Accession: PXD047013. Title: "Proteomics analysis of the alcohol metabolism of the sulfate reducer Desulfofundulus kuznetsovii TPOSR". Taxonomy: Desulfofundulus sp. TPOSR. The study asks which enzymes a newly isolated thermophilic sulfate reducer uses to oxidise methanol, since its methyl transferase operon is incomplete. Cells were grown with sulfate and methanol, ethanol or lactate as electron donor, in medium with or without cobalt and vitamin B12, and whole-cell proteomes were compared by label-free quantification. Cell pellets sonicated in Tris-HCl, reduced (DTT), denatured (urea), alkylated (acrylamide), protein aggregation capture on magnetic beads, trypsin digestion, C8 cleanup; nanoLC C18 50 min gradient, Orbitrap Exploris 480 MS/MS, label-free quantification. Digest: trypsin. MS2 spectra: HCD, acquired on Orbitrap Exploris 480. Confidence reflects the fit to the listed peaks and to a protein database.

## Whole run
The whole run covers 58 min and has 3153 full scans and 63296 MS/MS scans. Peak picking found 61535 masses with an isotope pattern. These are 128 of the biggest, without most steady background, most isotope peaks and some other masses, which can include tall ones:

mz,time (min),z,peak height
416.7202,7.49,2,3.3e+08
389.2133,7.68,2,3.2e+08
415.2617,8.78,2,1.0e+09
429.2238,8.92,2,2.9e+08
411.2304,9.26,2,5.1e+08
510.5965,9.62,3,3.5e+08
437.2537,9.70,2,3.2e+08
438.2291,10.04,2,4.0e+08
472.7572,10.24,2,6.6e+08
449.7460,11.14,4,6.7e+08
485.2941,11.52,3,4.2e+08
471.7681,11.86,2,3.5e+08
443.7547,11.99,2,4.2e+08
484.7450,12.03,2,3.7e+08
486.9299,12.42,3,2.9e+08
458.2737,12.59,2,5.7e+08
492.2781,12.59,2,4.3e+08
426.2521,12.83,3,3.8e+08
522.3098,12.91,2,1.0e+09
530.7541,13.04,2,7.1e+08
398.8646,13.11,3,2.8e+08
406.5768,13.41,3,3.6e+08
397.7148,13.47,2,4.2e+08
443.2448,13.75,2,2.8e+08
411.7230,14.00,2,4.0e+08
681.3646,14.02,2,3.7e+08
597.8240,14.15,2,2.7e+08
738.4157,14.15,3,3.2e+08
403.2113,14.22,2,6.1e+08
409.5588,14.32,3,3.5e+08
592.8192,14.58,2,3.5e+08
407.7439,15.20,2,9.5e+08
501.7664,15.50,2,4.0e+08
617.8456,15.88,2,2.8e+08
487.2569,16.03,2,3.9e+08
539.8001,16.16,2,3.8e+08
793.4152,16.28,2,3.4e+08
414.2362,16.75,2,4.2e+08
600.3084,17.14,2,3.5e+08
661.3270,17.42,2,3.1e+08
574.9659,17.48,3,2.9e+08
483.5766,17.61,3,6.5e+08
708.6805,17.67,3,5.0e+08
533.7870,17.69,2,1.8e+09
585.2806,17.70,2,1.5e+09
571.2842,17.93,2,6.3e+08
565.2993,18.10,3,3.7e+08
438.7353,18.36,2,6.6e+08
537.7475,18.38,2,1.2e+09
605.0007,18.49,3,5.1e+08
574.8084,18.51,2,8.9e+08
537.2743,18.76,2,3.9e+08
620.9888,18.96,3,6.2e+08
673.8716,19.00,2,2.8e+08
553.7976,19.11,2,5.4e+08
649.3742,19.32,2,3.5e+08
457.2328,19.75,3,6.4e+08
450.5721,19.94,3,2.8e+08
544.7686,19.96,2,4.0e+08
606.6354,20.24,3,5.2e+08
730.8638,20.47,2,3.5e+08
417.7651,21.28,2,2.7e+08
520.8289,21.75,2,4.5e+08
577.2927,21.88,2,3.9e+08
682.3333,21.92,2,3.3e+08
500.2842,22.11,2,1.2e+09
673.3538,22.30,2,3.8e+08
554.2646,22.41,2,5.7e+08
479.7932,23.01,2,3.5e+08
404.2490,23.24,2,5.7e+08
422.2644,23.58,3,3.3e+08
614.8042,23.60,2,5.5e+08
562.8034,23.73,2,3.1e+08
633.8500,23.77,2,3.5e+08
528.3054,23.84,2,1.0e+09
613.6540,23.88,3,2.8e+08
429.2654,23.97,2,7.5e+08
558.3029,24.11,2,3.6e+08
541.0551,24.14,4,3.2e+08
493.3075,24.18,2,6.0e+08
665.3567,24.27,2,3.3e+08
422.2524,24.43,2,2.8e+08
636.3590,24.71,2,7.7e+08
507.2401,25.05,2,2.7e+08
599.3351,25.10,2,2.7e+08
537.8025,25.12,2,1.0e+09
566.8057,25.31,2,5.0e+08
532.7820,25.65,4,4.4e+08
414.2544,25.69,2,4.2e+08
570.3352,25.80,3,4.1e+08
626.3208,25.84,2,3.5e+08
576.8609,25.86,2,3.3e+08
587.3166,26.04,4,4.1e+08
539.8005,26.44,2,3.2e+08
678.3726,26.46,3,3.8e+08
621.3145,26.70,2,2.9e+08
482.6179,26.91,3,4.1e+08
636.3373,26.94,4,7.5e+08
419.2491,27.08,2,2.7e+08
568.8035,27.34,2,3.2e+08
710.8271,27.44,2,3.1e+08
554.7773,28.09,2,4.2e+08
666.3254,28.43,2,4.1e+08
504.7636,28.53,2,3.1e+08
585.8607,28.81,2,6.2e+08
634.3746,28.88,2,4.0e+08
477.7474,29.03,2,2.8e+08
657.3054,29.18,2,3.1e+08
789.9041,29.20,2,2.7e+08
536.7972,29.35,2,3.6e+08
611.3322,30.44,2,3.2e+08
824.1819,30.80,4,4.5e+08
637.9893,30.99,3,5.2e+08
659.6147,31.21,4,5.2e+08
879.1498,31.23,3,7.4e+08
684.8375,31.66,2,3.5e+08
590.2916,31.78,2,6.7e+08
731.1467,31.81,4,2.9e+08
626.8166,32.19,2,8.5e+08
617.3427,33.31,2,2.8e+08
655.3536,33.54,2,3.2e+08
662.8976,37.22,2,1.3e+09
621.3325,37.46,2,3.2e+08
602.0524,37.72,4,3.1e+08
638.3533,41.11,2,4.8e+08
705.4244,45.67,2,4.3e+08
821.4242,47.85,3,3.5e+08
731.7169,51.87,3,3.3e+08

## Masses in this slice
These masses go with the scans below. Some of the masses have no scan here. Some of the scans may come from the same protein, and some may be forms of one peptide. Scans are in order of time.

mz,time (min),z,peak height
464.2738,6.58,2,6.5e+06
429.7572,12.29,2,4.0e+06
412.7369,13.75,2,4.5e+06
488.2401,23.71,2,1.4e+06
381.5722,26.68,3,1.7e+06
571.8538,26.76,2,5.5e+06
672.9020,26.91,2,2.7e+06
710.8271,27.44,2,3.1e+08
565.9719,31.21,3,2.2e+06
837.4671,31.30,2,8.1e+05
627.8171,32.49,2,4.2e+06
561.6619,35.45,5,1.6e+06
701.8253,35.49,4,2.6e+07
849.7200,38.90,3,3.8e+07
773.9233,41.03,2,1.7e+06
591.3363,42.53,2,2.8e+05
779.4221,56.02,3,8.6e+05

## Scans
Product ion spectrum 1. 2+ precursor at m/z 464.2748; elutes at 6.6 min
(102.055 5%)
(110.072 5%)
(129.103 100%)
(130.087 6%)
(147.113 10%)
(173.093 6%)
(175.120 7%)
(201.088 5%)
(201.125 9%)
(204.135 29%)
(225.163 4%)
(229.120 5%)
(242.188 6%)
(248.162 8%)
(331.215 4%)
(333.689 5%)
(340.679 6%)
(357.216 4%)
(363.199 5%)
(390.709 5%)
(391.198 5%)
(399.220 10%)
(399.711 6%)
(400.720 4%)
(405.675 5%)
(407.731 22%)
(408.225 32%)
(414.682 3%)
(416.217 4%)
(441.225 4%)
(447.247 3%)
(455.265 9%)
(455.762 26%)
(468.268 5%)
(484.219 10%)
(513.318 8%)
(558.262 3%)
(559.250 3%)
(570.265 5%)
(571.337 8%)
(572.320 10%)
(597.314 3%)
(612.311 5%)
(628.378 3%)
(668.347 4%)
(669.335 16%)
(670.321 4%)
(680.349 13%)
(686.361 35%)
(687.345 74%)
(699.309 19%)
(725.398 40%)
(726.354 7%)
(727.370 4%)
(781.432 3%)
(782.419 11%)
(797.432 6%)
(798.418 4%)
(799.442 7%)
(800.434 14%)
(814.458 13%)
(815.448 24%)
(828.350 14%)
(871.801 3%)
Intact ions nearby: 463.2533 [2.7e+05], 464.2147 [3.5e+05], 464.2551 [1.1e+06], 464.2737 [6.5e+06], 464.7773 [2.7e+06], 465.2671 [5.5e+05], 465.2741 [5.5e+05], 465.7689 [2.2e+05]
Ions assigned: y1 +K 147.113, y2 +G 204.135, y5 +RPN 571.337, y6 +D 686.361, y7 +K 814.458, y7^2 407.731, b2 +LK 242.188, b3 +D 357.216, b4 +R 513.318, b7 +PNG 781.432, y1-H2O 129.103, y1-NH3 130.087, y6-H2O 668.347, y6-NH3 669.335, y7-NH3 797.432, y7-NH3^2 399.220, b2-NH3 225.163, precursor-H2O^2 455.265, precursor-NH3^2 455.762
Matches:
1. LKDRPNGK	0.99

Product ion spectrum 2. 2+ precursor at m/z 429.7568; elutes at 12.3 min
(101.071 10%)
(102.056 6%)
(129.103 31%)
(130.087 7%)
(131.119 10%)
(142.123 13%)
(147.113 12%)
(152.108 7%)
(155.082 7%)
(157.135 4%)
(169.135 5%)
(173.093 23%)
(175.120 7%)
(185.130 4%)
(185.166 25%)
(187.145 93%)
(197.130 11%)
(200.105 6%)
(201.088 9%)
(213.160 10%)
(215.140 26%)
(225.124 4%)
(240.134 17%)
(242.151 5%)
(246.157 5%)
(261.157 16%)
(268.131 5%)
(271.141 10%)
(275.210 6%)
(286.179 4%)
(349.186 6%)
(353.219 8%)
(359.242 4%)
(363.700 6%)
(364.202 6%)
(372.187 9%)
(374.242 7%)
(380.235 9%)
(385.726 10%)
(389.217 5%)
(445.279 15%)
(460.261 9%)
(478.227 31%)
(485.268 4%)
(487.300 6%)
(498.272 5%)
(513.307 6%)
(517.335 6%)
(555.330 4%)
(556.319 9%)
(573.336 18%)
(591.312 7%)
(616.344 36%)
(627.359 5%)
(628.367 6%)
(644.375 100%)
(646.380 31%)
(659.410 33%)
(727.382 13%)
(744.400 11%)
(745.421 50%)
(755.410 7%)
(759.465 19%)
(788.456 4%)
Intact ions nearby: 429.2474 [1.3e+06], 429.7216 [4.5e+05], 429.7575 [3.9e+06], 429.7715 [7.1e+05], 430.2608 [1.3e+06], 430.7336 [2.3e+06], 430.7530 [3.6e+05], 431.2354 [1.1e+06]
Ions assigned: y1 +K 147.113, y2 +N 261.157, y3 +L 374.242, y4 +A 445.279, y5 +Q 573.336, y6 +A 644.375, y7 +T 745.421, b2 +LT 215.140, b3 +A 286.179, b5 +QA 485.268, y1-H2O 129.103, y1-NH3 130.087, b2-H2O 197.130, a2 187.145, TA-H2O internal 155.082, AL-CO internal 157.135, TA internal 173.093, AL internal 185.130, AQ internal 200.105, AQA internal 271.141, TAQA internal 372.187, imm Q 101.071
Matches:
1. LTAQALNK	0.99

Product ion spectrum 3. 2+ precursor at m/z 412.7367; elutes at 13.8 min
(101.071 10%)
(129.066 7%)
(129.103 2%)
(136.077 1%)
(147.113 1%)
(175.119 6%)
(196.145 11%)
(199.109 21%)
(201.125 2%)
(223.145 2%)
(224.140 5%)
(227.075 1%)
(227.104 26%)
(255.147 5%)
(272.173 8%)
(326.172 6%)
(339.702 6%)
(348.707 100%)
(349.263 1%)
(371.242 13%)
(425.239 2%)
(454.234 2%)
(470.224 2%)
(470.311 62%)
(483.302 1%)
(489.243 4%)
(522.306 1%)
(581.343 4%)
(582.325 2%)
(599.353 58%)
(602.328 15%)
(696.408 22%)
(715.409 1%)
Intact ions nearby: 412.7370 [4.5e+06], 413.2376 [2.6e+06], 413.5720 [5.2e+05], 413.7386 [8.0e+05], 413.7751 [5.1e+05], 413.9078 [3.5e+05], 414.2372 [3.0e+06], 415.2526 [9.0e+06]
Ions assigned: y1 +R 175.119, y2 +P 272.173, y3 +V 371.242, y4 +V 470.311, y5 +E 599.353, y6 +P 696.408, y6^2 348.707, b2 +GA 129.066, b5 +PEV 454.234, y2-NH3 255.147, y5-H2O 581.343, y5-NH3 582.325, y6-H2O^2 339.702, a2 101.071, PE-CO internal 199.109, PE internal 227.104, PEV internal 326.172, PEVV internal 425.239
Matches:
1. GAPEVVPR	0.99

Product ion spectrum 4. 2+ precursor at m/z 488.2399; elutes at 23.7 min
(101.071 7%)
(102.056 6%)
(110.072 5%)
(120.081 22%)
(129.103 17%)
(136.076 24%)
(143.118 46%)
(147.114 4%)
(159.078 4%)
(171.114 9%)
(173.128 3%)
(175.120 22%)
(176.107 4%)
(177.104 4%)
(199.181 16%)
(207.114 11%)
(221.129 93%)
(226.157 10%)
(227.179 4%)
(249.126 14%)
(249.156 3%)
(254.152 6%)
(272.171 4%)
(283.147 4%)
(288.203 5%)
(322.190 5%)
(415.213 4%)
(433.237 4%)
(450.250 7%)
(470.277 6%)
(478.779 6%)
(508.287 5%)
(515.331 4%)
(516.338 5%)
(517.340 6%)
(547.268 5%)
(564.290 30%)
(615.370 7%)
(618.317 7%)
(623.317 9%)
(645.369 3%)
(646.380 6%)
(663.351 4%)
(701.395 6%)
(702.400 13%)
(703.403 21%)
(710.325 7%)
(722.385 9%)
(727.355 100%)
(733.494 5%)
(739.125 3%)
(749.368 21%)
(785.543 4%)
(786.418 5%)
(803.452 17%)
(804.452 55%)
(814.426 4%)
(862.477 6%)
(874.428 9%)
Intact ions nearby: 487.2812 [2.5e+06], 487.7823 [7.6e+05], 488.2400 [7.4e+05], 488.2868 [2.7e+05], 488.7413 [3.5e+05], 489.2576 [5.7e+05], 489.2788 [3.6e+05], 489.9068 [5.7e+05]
Ions assigned: y1 +R 175.120, y2 +F 322.190, y3 +Q 450.250, y4 +N 564.290, y5 +Y 727.355, y6 +F 874.428, b2 +TF 249.126, y4-NH3 547.268, y5-NH3 710.325, a2 221.129, imm Q 101.071, imm F 120.081, imm Y 136.076
Matches:
1. TFYNQFR	0.99

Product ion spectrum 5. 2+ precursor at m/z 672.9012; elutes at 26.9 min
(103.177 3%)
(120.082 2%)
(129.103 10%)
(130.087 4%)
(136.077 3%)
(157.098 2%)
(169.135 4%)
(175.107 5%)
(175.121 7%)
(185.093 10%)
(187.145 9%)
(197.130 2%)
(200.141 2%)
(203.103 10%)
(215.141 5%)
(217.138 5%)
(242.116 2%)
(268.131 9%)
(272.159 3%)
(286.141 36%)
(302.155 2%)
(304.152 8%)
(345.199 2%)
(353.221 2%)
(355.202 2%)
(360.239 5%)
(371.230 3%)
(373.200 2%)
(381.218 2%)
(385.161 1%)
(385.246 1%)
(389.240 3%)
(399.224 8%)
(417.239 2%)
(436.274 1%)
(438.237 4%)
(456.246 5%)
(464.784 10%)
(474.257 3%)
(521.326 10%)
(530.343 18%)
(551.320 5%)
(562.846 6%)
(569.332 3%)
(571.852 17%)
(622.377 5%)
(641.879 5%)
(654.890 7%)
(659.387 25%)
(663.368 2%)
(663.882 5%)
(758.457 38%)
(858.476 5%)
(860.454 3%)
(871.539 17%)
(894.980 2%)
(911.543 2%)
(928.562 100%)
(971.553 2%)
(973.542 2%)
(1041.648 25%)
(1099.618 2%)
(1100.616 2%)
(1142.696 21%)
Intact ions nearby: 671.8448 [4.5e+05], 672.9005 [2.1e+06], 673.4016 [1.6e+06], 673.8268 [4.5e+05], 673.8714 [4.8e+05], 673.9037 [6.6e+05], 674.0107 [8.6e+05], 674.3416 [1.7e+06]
Ions assigned: y1 +R 175.121, y3 +GK 360.239, y5 +GL 530.343, y6 +E 659.387, y7 +V 758.457, y8 +L 871.539, y8^2 436.274, y9 +G 928.562, y9^2 464.784, y10 +I 1041.648, y10^2 521.326, y11 +T 1142.696, y11^2 571.852, y12^2 +T 622.377, b2 +TT 203.103, b3 +T 304.152, b4 +I 417.239, b5 +G 474.257, y9-NH3 911.543, y11-H2O^2 562.846, b2-H2O 185.093, b3-H2O 286.141, b4-H2O 399.224, b5-H2O 456.246, b6-H2O 569.332, a2 175.107, a4 389.240, TI-CO internal 187.145, TI-H2O internal 197.130, TI internal 215.141, TIGL internal 385.246
Matches:
1. TTTIGLVEGLGKR	0.99

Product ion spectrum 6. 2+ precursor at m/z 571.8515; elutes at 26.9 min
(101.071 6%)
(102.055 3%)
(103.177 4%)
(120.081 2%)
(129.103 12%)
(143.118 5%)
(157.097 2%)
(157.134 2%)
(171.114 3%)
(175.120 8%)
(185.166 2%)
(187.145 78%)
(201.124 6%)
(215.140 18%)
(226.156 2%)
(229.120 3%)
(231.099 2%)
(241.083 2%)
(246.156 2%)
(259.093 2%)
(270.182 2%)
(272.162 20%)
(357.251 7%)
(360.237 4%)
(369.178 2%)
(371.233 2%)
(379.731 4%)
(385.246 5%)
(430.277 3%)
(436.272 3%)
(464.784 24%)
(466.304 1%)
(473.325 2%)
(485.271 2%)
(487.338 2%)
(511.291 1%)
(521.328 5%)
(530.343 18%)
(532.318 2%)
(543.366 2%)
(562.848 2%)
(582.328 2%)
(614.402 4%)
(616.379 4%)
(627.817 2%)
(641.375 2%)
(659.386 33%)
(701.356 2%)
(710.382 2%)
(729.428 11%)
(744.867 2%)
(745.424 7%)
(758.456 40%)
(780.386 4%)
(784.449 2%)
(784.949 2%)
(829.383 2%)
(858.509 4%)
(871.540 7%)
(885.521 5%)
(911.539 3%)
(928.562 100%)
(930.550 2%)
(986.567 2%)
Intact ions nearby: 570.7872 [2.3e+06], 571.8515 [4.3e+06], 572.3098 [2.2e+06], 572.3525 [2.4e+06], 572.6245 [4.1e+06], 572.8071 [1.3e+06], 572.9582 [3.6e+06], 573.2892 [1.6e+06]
Relative to scan 5, this peptide measures about 202.10 Da lighter. Recurring here: that scan's y5, y6, y7, y8, y8^2, y9, y9^2 and y10^2. Shifted by that mass: scan 5's b4 to 215.140 (b2 here), b5 to 272.162 (b3 here).
Ions assigned: y1 +R 175.120, y3 +GK 360.237, y4 +L 473.325, y5 +G 530.343, y6 +E 659.386, y7 +V 758.456, y7^2 379.731, y8 +L 871.540, y8^2 436.272, y9 +G 928.562, y9^2 464.784, y10^2 +I 521.328, b2 +TI 215.140, b3 +G 272.162, b4 +L 385.246, y6-H2O 641.375, y9-NH3 911.539, b5-H2O 466.304, a2 187.145, a4 357.251, precursor-H2O^2 562.848, IG-CO internal 143.118, IG internal 171.114, VE-CO internal 201.124, VE internal 229.120, GLV internal 270.182, imm E 102.055
Matches:
1. TIGLVEGLGKR	0.99

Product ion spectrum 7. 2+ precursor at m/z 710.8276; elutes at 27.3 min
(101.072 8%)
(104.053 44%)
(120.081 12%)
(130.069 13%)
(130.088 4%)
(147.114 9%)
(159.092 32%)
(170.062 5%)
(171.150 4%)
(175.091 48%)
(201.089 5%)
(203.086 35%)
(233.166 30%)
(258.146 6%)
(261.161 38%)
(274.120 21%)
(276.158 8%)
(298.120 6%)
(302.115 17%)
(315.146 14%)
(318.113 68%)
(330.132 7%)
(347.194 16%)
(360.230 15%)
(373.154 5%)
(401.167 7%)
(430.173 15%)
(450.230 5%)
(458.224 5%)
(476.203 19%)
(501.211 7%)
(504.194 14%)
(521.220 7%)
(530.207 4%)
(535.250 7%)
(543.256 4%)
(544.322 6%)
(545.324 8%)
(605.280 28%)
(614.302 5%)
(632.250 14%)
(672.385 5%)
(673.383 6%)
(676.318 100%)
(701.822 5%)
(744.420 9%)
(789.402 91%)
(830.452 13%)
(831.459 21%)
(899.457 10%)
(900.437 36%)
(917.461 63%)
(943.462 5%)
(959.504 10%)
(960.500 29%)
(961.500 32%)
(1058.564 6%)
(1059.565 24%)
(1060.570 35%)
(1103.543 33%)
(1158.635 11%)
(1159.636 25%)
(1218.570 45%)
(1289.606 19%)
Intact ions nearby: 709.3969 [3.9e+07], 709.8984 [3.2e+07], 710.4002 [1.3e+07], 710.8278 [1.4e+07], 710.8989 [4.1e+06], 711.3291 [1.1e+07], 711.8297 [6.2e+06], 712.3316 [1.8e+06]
Ions assigned: y1 +K 147.114, y2 +E 276.158, y3 +A 347.194, y5 +EE 605.280, y6 +A 676.318, y7 +I 789.402, y8 +Q 917.461, y9 +W 1103.543, y10 +D 1218.570, y11 +A 1289.606, b2 +MA 203.086, b3 +D 318.113, b4 +W 504.194, b5 +Q 632.250, y1-NH3 130.088, y2-H2O 258.146, y4-H2O 458.224, y8-H2O 899.457, y8-NH3 900.437, y8-H2O^2 450.230, a2 175.091, precursor-H2O^2 701.822, AE internal 201.089, DW-CO internal 274.120, DW internal 302.115, WQ internal 315.146, AEE internal 330.132, ADW internal 373.154, AEEA internal 401.167, DWQ internal 430.173, ADWQ internal 501.211, DWQI internal 543.256, imm Q 101.072, imm M 104.053, imm W 159.092
Matches:
1. MADWQIAEEAEK	0.99

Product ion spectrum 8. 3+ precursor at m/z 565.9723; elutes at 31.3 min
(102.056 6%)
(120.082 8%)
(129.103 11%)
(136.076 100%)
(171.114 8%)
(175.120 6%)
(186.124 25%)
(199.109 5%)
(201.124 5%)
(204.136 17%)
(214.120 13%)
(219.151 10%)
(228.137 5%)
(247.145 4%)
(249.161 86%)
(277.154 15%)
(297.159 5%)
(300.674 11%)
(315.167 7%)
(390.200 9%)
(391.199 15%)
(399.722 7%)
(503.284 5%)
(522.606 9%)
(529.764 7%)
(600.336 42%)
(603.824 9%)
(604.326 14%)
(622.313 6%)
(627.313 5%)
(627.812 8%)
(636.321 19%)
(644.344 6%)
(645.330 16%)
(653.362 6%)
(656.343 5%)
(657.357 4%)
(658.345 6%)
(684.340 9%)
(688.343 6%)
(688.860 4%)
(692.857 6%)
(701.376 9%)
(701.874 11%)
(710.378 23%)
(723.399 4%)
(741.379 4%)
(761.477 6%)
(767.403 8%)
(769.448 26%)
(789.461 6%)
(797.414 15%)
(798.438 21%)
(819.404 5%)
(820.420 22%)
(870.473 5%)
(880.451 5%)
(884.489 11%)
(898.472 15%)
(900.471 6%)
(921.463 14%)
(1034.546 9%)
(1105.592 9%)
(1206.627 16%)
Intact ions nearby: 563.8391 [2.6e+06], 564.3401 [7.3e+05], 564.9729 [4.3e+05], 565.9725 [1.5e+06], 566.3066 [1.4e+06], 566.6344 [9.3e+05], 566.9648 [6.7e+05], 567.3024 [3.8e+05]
Ions assigned: no ion series assigned
Matches: not identified

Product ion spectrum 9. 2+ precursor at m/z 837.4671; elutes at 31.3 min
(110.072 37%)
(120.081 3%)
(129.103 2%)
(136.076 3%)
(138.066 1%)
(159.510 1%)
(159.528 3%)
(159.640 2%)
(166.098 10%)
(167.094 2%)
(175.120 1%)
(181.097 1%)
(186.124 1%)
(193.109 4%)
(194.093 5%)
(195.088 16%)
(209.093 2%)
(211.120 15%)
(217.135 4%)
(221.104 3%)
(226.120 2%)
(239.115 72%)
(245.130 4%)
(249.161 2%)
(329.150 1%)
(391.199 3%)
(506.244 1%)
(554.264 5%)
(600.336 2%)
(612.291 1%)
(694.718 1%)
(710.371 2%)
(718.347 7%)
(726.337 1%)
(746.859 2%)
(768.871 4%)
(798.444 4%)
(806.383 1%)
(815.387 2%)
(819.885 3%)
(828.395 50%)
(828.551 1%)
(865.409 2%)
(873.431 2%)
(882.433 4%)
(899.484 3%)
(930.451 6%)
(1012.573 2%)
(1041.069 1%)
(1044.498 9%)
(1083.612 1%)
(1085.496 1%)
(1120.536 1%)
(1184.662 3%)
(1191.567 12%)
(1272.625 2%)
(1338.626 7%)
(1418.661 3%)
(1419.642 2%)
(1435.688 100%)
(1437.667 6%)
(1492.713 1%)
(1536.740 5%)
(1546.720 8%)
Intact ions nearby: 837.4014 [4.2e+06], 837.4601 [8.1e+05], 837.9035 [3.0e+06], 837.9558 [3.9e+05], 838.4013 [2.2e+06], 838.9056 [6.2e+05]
Ions assigned: y6 600.336, y8 +PT 798.444, y9 +T 899.484, y10 +I 1012.573, y11 +A 1083.612, y12 +T 1184.662, b3 +YIN 391.199, y1-H2O 129.103, y2-H2O 186.124, a2 249.161, imm Y 136.076
Matches:
1. YINVTAITPTPLGEGK	0.90

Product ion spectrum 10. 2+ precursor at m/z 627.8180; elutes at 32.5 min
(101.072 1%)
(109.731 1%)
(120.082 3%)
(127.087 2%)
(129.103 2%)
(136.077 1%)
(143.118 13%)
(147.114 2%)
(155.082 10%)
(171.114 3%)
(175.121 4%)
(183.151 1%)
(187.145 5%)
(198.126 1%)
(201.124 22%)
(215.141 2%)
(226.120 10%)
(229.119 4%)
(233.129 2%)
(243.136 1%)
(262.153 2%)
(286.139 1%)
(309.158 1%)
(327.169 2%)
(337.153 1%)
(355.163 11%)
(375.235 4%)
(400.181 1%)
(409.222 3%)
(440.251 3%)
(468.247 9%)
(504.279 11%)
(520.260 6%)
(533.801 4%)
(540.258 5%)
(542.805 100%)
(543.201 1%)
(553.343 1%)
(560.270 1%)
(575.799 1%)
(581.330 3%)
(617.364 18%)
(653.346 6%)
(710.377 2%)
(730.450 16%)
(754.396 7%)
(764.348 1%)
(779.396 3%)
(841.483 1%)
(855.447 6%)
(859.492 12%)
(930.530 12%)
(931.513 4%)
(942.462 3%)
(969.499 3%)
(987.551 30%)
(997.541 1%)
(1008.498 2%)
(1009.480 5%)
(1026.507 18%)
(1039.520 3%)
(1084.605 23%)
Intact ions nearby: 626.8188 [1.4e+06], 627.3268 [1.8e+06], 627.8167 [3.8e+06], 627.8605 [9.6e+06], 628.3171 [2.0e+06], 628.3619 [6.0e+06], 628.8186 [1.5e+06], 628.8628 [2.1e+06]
Ions assigned: y1 +R 175.121, y3 +SF 409.222, y4 +M 540.258, y5 +L 653.346, y5^2 327.169, y6 +T 754.396, y7 +T 855.447, y8 +N 969.499, y9 +G 1026.507, b2 +DI 229.119, b3 +G 286.139, b4 +N 400.181, y9-H2O 1008.498, y9-NH3 1009.480, a2 201.124, imm F 120.082
Matches:
1. DIGNTTLMSFR	0.90

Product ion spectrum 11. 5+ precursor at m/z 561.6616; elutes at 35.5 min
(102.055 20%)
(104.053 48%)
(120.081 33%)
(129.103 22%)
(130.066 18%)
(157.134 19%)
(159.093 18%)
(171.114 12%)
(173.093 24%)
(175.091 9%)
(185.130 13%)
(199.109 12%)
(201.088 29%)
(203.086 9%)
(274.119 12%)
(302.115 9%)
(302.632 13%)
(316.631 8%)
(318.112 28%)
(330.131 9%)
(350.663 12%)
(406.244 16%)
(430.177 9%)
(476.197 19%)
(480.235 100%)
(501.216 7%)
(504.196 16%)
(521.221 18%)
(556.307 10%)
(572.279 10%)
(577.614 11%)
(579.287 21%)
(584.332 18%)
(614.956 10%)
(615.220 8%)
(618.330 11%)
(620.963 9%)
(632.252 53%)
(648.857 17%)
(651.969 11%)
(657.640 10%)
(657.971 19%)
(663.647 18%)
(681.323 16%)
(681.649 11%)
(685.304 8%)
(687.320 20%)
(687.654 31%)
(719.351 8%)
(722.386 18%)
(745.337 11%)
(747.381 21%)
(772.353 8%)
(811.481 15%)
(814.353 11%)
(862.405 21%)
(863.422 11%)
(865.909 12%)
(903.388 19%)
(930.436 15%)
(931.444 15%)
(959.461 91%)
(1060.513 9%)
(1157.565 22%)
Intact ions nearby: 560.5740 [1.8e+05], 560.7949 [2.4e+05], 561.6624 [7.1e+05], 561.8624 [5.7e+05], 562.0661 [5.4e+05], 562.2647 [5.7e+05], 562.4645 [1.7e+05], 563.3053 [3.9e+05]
Ions assigned: y7 959.461, y7^2 480.235, y8 +T 1060.513, y9 +P 1157.565, y9^2 579.287, y14^2 865.909, y14^3 577.614, y15^2 +E 930.436, y16^3 +E 663.647, y17^3 +A 687.320, b2 +MA 203.086, b3 +D 318.112, b4 +W 504.196, b5 +Q 632.252, b6 +I 745.337, b5-NH3 615.220, a2 175.091, a4 476.197, IA-CO internal 157.134, PT-CO internal 171.114, AE-CO internal 173.093, IA internal 185.130, PT internal 199.109, AE internal 201.088, DW-CO internal 274.119, DW internal 302.115, AEE internal 330.131, imm E 102.055, imm M 104.053, imm W 159.093, y17^3 M+1 687.654
Matches:
1. MADWQIAEEAEKNMPTP[Oxidation]GE[Methyl]WRER	0.25
2. MADWQIAEEAEKNMPTPGE[Methyl]W[Oxidation]RER	0.15

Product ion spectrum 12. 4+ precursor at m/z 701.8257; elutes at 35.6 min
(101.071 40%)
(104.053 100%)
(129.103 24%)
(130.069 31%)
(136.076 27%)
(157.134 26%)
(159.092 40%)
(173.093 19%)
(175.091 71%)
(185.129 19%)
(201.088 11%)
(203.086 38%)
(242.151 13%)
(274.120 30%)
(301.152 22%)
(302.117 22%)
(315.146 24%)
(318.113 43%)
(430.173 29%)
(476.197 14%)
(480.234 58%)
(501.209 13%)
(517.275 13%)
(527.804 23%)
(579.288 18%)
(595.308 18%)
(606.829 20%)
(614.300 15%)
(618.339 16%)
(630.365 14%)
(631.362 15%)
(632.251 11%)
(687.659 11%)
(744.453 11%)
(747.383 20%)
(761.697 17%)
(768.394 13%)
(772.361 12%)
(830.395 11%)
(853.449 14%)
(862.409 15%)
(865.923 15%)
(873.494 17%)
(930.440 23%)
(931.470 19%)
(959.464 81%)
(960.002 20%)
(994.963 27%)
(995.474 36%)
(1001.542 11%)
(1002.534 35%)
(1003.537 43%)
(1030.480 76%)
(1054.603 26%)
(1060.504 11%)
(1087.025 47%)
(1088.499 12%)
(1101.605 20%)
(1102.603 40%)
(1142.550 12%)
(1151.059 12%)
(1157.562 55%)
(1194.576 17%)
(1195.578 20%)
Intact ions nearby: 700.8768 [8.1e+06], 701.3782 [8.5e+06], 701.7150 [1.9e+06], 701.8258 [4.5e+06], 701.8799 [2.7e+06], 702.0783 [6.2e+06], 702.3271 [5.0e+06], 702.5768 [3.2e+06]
Ions assigned: y7 959.464, y7^2 480.234, y8 +T 1060.504, y9 +P 1157.562, y9^2 579.288, y13^2 830.395, y14^2 +A 865.923, y15^2 +E 930.440, y16^2 +E 994.963, y17^2 +A 1030.480, y18^2 +I 1087.025, y19^2 +Q 1151.059, b2 +MA 203.086, b3 +D 318.113, b5 +WQ 632.251, y5-NH3 772.361, y19-NH3^2 1142.550, a2 175.091, IA-CO internal 157.134, AE-CO internal 173.093, IA internal 185.129, AE internal 201.088, QI internal 242.151, DW-CO internal 274.120, DW internal 302.117, WQ internal 315.146, DWQ internal 430.173, ADWQ internal 501.209, imm Q 101.071, imm M 104.053, imm W 159.092
Matches:
1. MADWQIAEEAEKNMPTP[Oxidation]GE[Methyl]WRER	0.25
2. MADWQIAEEAEKNMPTPGE[Methyl]W[Oxidation]RER	0.15

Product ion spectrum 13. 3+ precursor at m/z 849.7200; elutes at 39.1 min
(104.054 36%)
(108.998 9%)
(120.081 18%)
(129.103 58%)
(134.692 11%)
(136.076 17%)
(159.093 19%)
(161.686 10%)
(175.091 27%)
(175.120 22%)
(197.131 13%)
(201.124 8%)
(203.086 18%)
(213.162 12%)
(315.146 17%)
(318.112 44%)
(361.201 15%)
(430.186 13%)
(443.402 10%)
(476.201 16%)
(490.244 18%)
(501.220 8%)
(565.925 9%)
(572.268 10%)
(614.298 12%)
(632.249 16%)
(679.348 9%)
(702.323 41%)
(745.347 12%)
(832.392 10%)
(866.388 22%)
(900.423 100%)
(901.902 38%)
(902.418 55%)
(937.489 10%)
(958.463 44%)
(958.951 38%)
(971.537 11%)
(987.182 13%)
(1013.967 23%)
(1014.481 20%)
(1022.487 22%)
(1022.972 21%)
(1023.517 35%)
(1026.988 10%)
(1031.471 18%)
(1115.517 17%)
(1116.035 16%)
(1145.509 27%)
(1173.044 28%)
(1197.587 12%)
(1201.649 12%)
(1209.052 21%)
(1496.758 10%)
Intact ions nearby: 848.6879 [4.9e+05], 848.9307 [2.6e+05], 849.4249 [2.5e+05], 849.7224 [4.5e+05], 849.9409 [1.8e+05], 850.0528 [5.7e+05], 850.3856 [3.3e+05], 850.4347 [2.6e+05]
Compared with scan 7, the neutral mass is about 1126.50 Da heavier. Recurring here: scan 7's b2, b3 and b5.
Ions assigned: y1 +R 175.120, y2 +W 361.201, y3 +E 490.244, y14^2 866.388, y16^2 +IA 958.463, y17^2 +Q 1022.487, y18^2 +W 1115.517, y19^2 +D 1173.044, b2 +MA 203.086, b3 +D 318.112, b5 +WQ 632.249, b6 +I 745.347, b10 1145.509, b15^2 901.902, y17-NH3^2 1013.967, a2 175.091, imm M 104.054, imm W 159.093
Matches:
1. MADWQIAEEAEK[Acetyl]NM[Oxidation]PTPGEWR	0.98

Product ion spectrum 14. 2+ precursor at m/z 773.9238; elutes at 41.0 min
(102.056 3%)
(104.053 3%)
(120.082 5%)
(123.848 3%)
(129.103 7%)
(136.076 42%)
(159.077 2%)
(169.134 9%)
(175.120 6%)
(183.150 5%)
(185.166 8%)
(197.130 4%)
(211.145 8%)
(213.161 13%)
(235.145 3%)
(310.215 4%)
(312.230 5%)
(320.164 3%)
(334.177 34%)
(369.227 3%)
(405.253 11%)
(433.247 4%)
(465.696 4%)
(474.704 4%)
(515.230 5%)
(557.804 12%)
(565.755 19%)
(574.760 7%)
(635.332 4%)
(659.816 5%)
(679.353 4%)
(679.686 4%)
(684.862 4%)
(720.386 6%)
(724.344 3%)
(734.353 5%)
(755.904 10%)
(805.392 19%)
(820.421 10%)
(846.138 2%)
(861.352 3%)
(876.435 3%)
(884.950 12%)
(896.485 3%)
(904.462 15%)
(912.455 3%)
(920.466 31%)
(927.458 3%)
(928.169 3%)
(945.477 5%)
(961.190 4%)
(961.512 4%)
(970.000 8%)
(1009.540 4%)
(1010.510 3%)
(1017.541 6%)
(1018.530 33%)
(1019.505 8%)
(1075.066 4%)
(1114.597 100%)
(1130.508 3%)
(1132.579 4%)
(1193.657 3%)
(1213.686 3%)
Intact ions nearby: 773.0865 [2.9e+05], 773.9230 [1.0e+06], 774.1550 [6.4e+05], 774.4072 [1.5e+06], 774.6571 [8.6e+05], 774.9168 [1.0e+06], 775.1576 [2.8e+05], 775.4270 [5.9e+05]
Ions assigned: y1 +R 175.120, y6 734.353, y7 +A 805.392, y8 +V 904.462, y9 +L 1017.541, y10 +P 1114.597, y10^2 557.804, b3 +LGY 334.177, b4 +V 433.247, a4 405.253, VP-CO internal 169.134, PL-CO internal 183.150, LV-CO internal 185.166, VP internal 197.130, PL internal 211.145, LV internal 213.161, VPL internal 310.215, GYV internal 320.164, imm E 102.056, imm M 104.053, imm Y 136.076
Matches:
1. LGYVPLVAMEEVAR	0.99

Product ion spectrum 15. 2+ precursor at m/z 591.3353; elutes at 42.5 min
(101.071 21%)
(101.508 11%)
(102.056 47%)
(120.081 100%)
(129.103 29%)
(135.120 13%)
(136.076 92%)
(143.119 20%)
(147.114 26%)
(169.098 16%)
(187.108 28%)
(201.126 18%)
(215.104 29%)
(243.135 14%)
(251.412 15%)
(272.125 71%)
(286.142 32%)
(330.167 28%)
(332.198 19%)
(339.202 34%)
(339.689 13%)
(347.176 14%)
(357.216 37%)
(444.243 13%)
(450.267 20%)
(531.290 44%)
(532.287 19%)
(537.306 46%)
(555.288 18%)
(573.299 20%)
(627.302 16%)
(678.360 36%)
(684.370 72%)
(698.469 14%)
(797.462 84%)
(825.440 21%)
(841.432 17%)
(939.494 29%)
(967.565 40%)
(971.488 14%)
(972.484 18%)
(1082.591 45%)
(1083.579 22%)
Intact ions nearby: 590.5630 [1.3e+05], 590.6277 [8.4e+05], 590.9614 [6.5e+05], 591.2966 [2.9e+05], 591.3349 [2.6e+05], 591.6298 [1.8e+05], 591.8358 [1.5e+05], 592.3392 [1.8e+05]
Ions assigned: y1 +K 147.114, y4 +FGV 450.267, y5 +S 537.306, y6 +F 684.370, y7 +L 797.462, y9 +GL 967.565, y10 +D 1082.591, b2 +VD 215.104, b3 +G 272.125, y1-H2O 129.103, a2 187.108, DGL internal 286.142, imm F 120.081
Matches:
1. VDGLLFSFGVK	0.99

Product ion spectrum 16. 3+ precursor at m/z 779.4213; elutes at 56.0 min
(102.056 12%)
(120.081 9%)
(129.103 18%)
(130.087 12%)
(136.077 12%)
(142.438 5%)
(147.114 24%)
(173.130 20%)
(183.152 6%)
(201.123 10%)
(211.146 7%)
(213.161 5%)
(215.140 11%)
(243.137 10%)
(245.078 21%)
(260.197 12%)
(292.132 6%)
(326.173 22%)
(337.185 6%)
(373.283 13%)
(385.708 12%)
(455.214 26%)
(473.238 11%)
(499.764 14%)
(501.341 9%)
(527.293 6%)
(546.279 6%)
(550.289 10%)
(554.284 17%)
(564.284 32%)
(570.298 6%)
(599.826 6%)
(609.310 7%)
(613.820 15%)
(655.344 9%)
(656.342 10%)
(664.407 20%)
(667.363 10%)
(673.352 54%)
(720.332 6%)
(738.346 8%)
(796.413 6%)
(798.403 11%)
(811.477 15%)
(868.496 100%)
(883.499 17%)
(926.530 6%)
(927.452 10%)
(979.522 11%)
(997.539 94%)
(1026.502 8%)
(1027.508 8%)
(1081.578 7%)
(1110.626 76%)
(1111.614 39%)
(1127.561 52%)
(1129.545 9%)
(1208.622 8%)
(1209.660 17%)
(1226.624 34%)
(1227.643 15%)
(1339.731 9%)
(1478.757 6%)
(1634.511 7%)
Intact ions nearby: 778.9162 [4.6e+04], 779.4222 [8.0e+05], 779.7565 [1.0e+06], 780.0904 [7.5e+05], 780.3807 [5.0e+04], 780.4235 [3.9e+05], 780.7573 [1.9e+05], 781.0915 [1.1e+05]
Ions assigned: no ion series assigned
Matches: no peptide assigned

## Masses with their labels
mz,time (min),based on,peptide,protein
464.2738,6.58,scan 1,LKDRPNGK,fhs
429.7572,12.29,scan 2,LTAQALNK,ADP-ribosyl-[dinitrogen reductase] hydrolase (A0A1M6FAJ8)
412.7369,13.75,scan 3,GAPEVVPR,ADP-ribosyl-[dinitrogen reductase] hydrolase (A0A1M6FAJ8)
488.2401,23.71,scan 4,TFYNQFR,NADH-quinone oxidoreductase subunit E (A0A1M6G3Y3)
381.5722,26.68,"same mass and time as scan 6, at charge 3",TIGLVEGLGKR,fhs
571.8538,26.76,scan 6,TIGLVEGLGKR,fhs
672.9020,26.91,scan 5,TTTIGLVEGLGKR,fhs
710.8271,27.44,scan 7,MADWQIAEEAEK,fhs
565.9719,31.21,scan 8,unknown,-
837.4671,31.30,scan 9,YINVTAITPTPLGEGK,fhs
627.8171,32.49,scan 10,DIGNTTLMSFR,a variant or close relative of ADP-ribosyl-[dinitrogen reductase] hydrolase (A0A1M6FAJ8)
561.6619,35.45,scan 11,MADWQIAEEAEKNMPTP[Oxidation]GE[Methyl]WRER (only a guess),"fhs, if the peptide is right"
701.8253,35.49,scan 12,MADWQIAEEAEKNMPTP[Oxidation]GE[Methyl]WRER (only a guess),"fhs, if the peptide is right"
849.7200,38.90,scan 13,MADWQIAEEAEK[Acetyl]NM[Oxidation]PTPGEWR,fhs
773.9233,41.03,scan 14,LGYVPLVAMEEVAR,NADH-quinone oxidoreductase subunit E (A0A1M6G3Y3)
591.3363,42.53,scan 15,VDGLLFSFGVK,NADH-quinone oxidoreductase subunit E (A0A1M6G3Y3)
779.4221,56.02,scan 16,unknown,-

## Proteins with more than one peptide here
- Scans 1, 5, 6, 7, 9 and 13: 6 peptides of Formate--tetrahydrofolate ligase (fhs, A0A1M6DXT7, Desulfofundulus thermosubterraneus). These scans cover residues 8-28, 56-79 and 81-93 of its 586 residues. Scans 11 and 12 may belong here too.
- Scans 2, 3 and 10: 3 peptides of ADP-ribosyl-[dinitrogen reductase] hydrolase (SAMN02745219_01424, A0A1M6FAJ8, Desulfofundulus thermosubterraneus) or of its close relatives.
- Scans 4, 14 and 15: 3 peptides of NADH-quinone oxidoreductase subunit E (SAMN02745219_01616, A0A1M6G3Y3, Desulfofundulus thermosubterraneus). These scans cover residues 40-53, 67-73 and 151-161 of its 176 residues.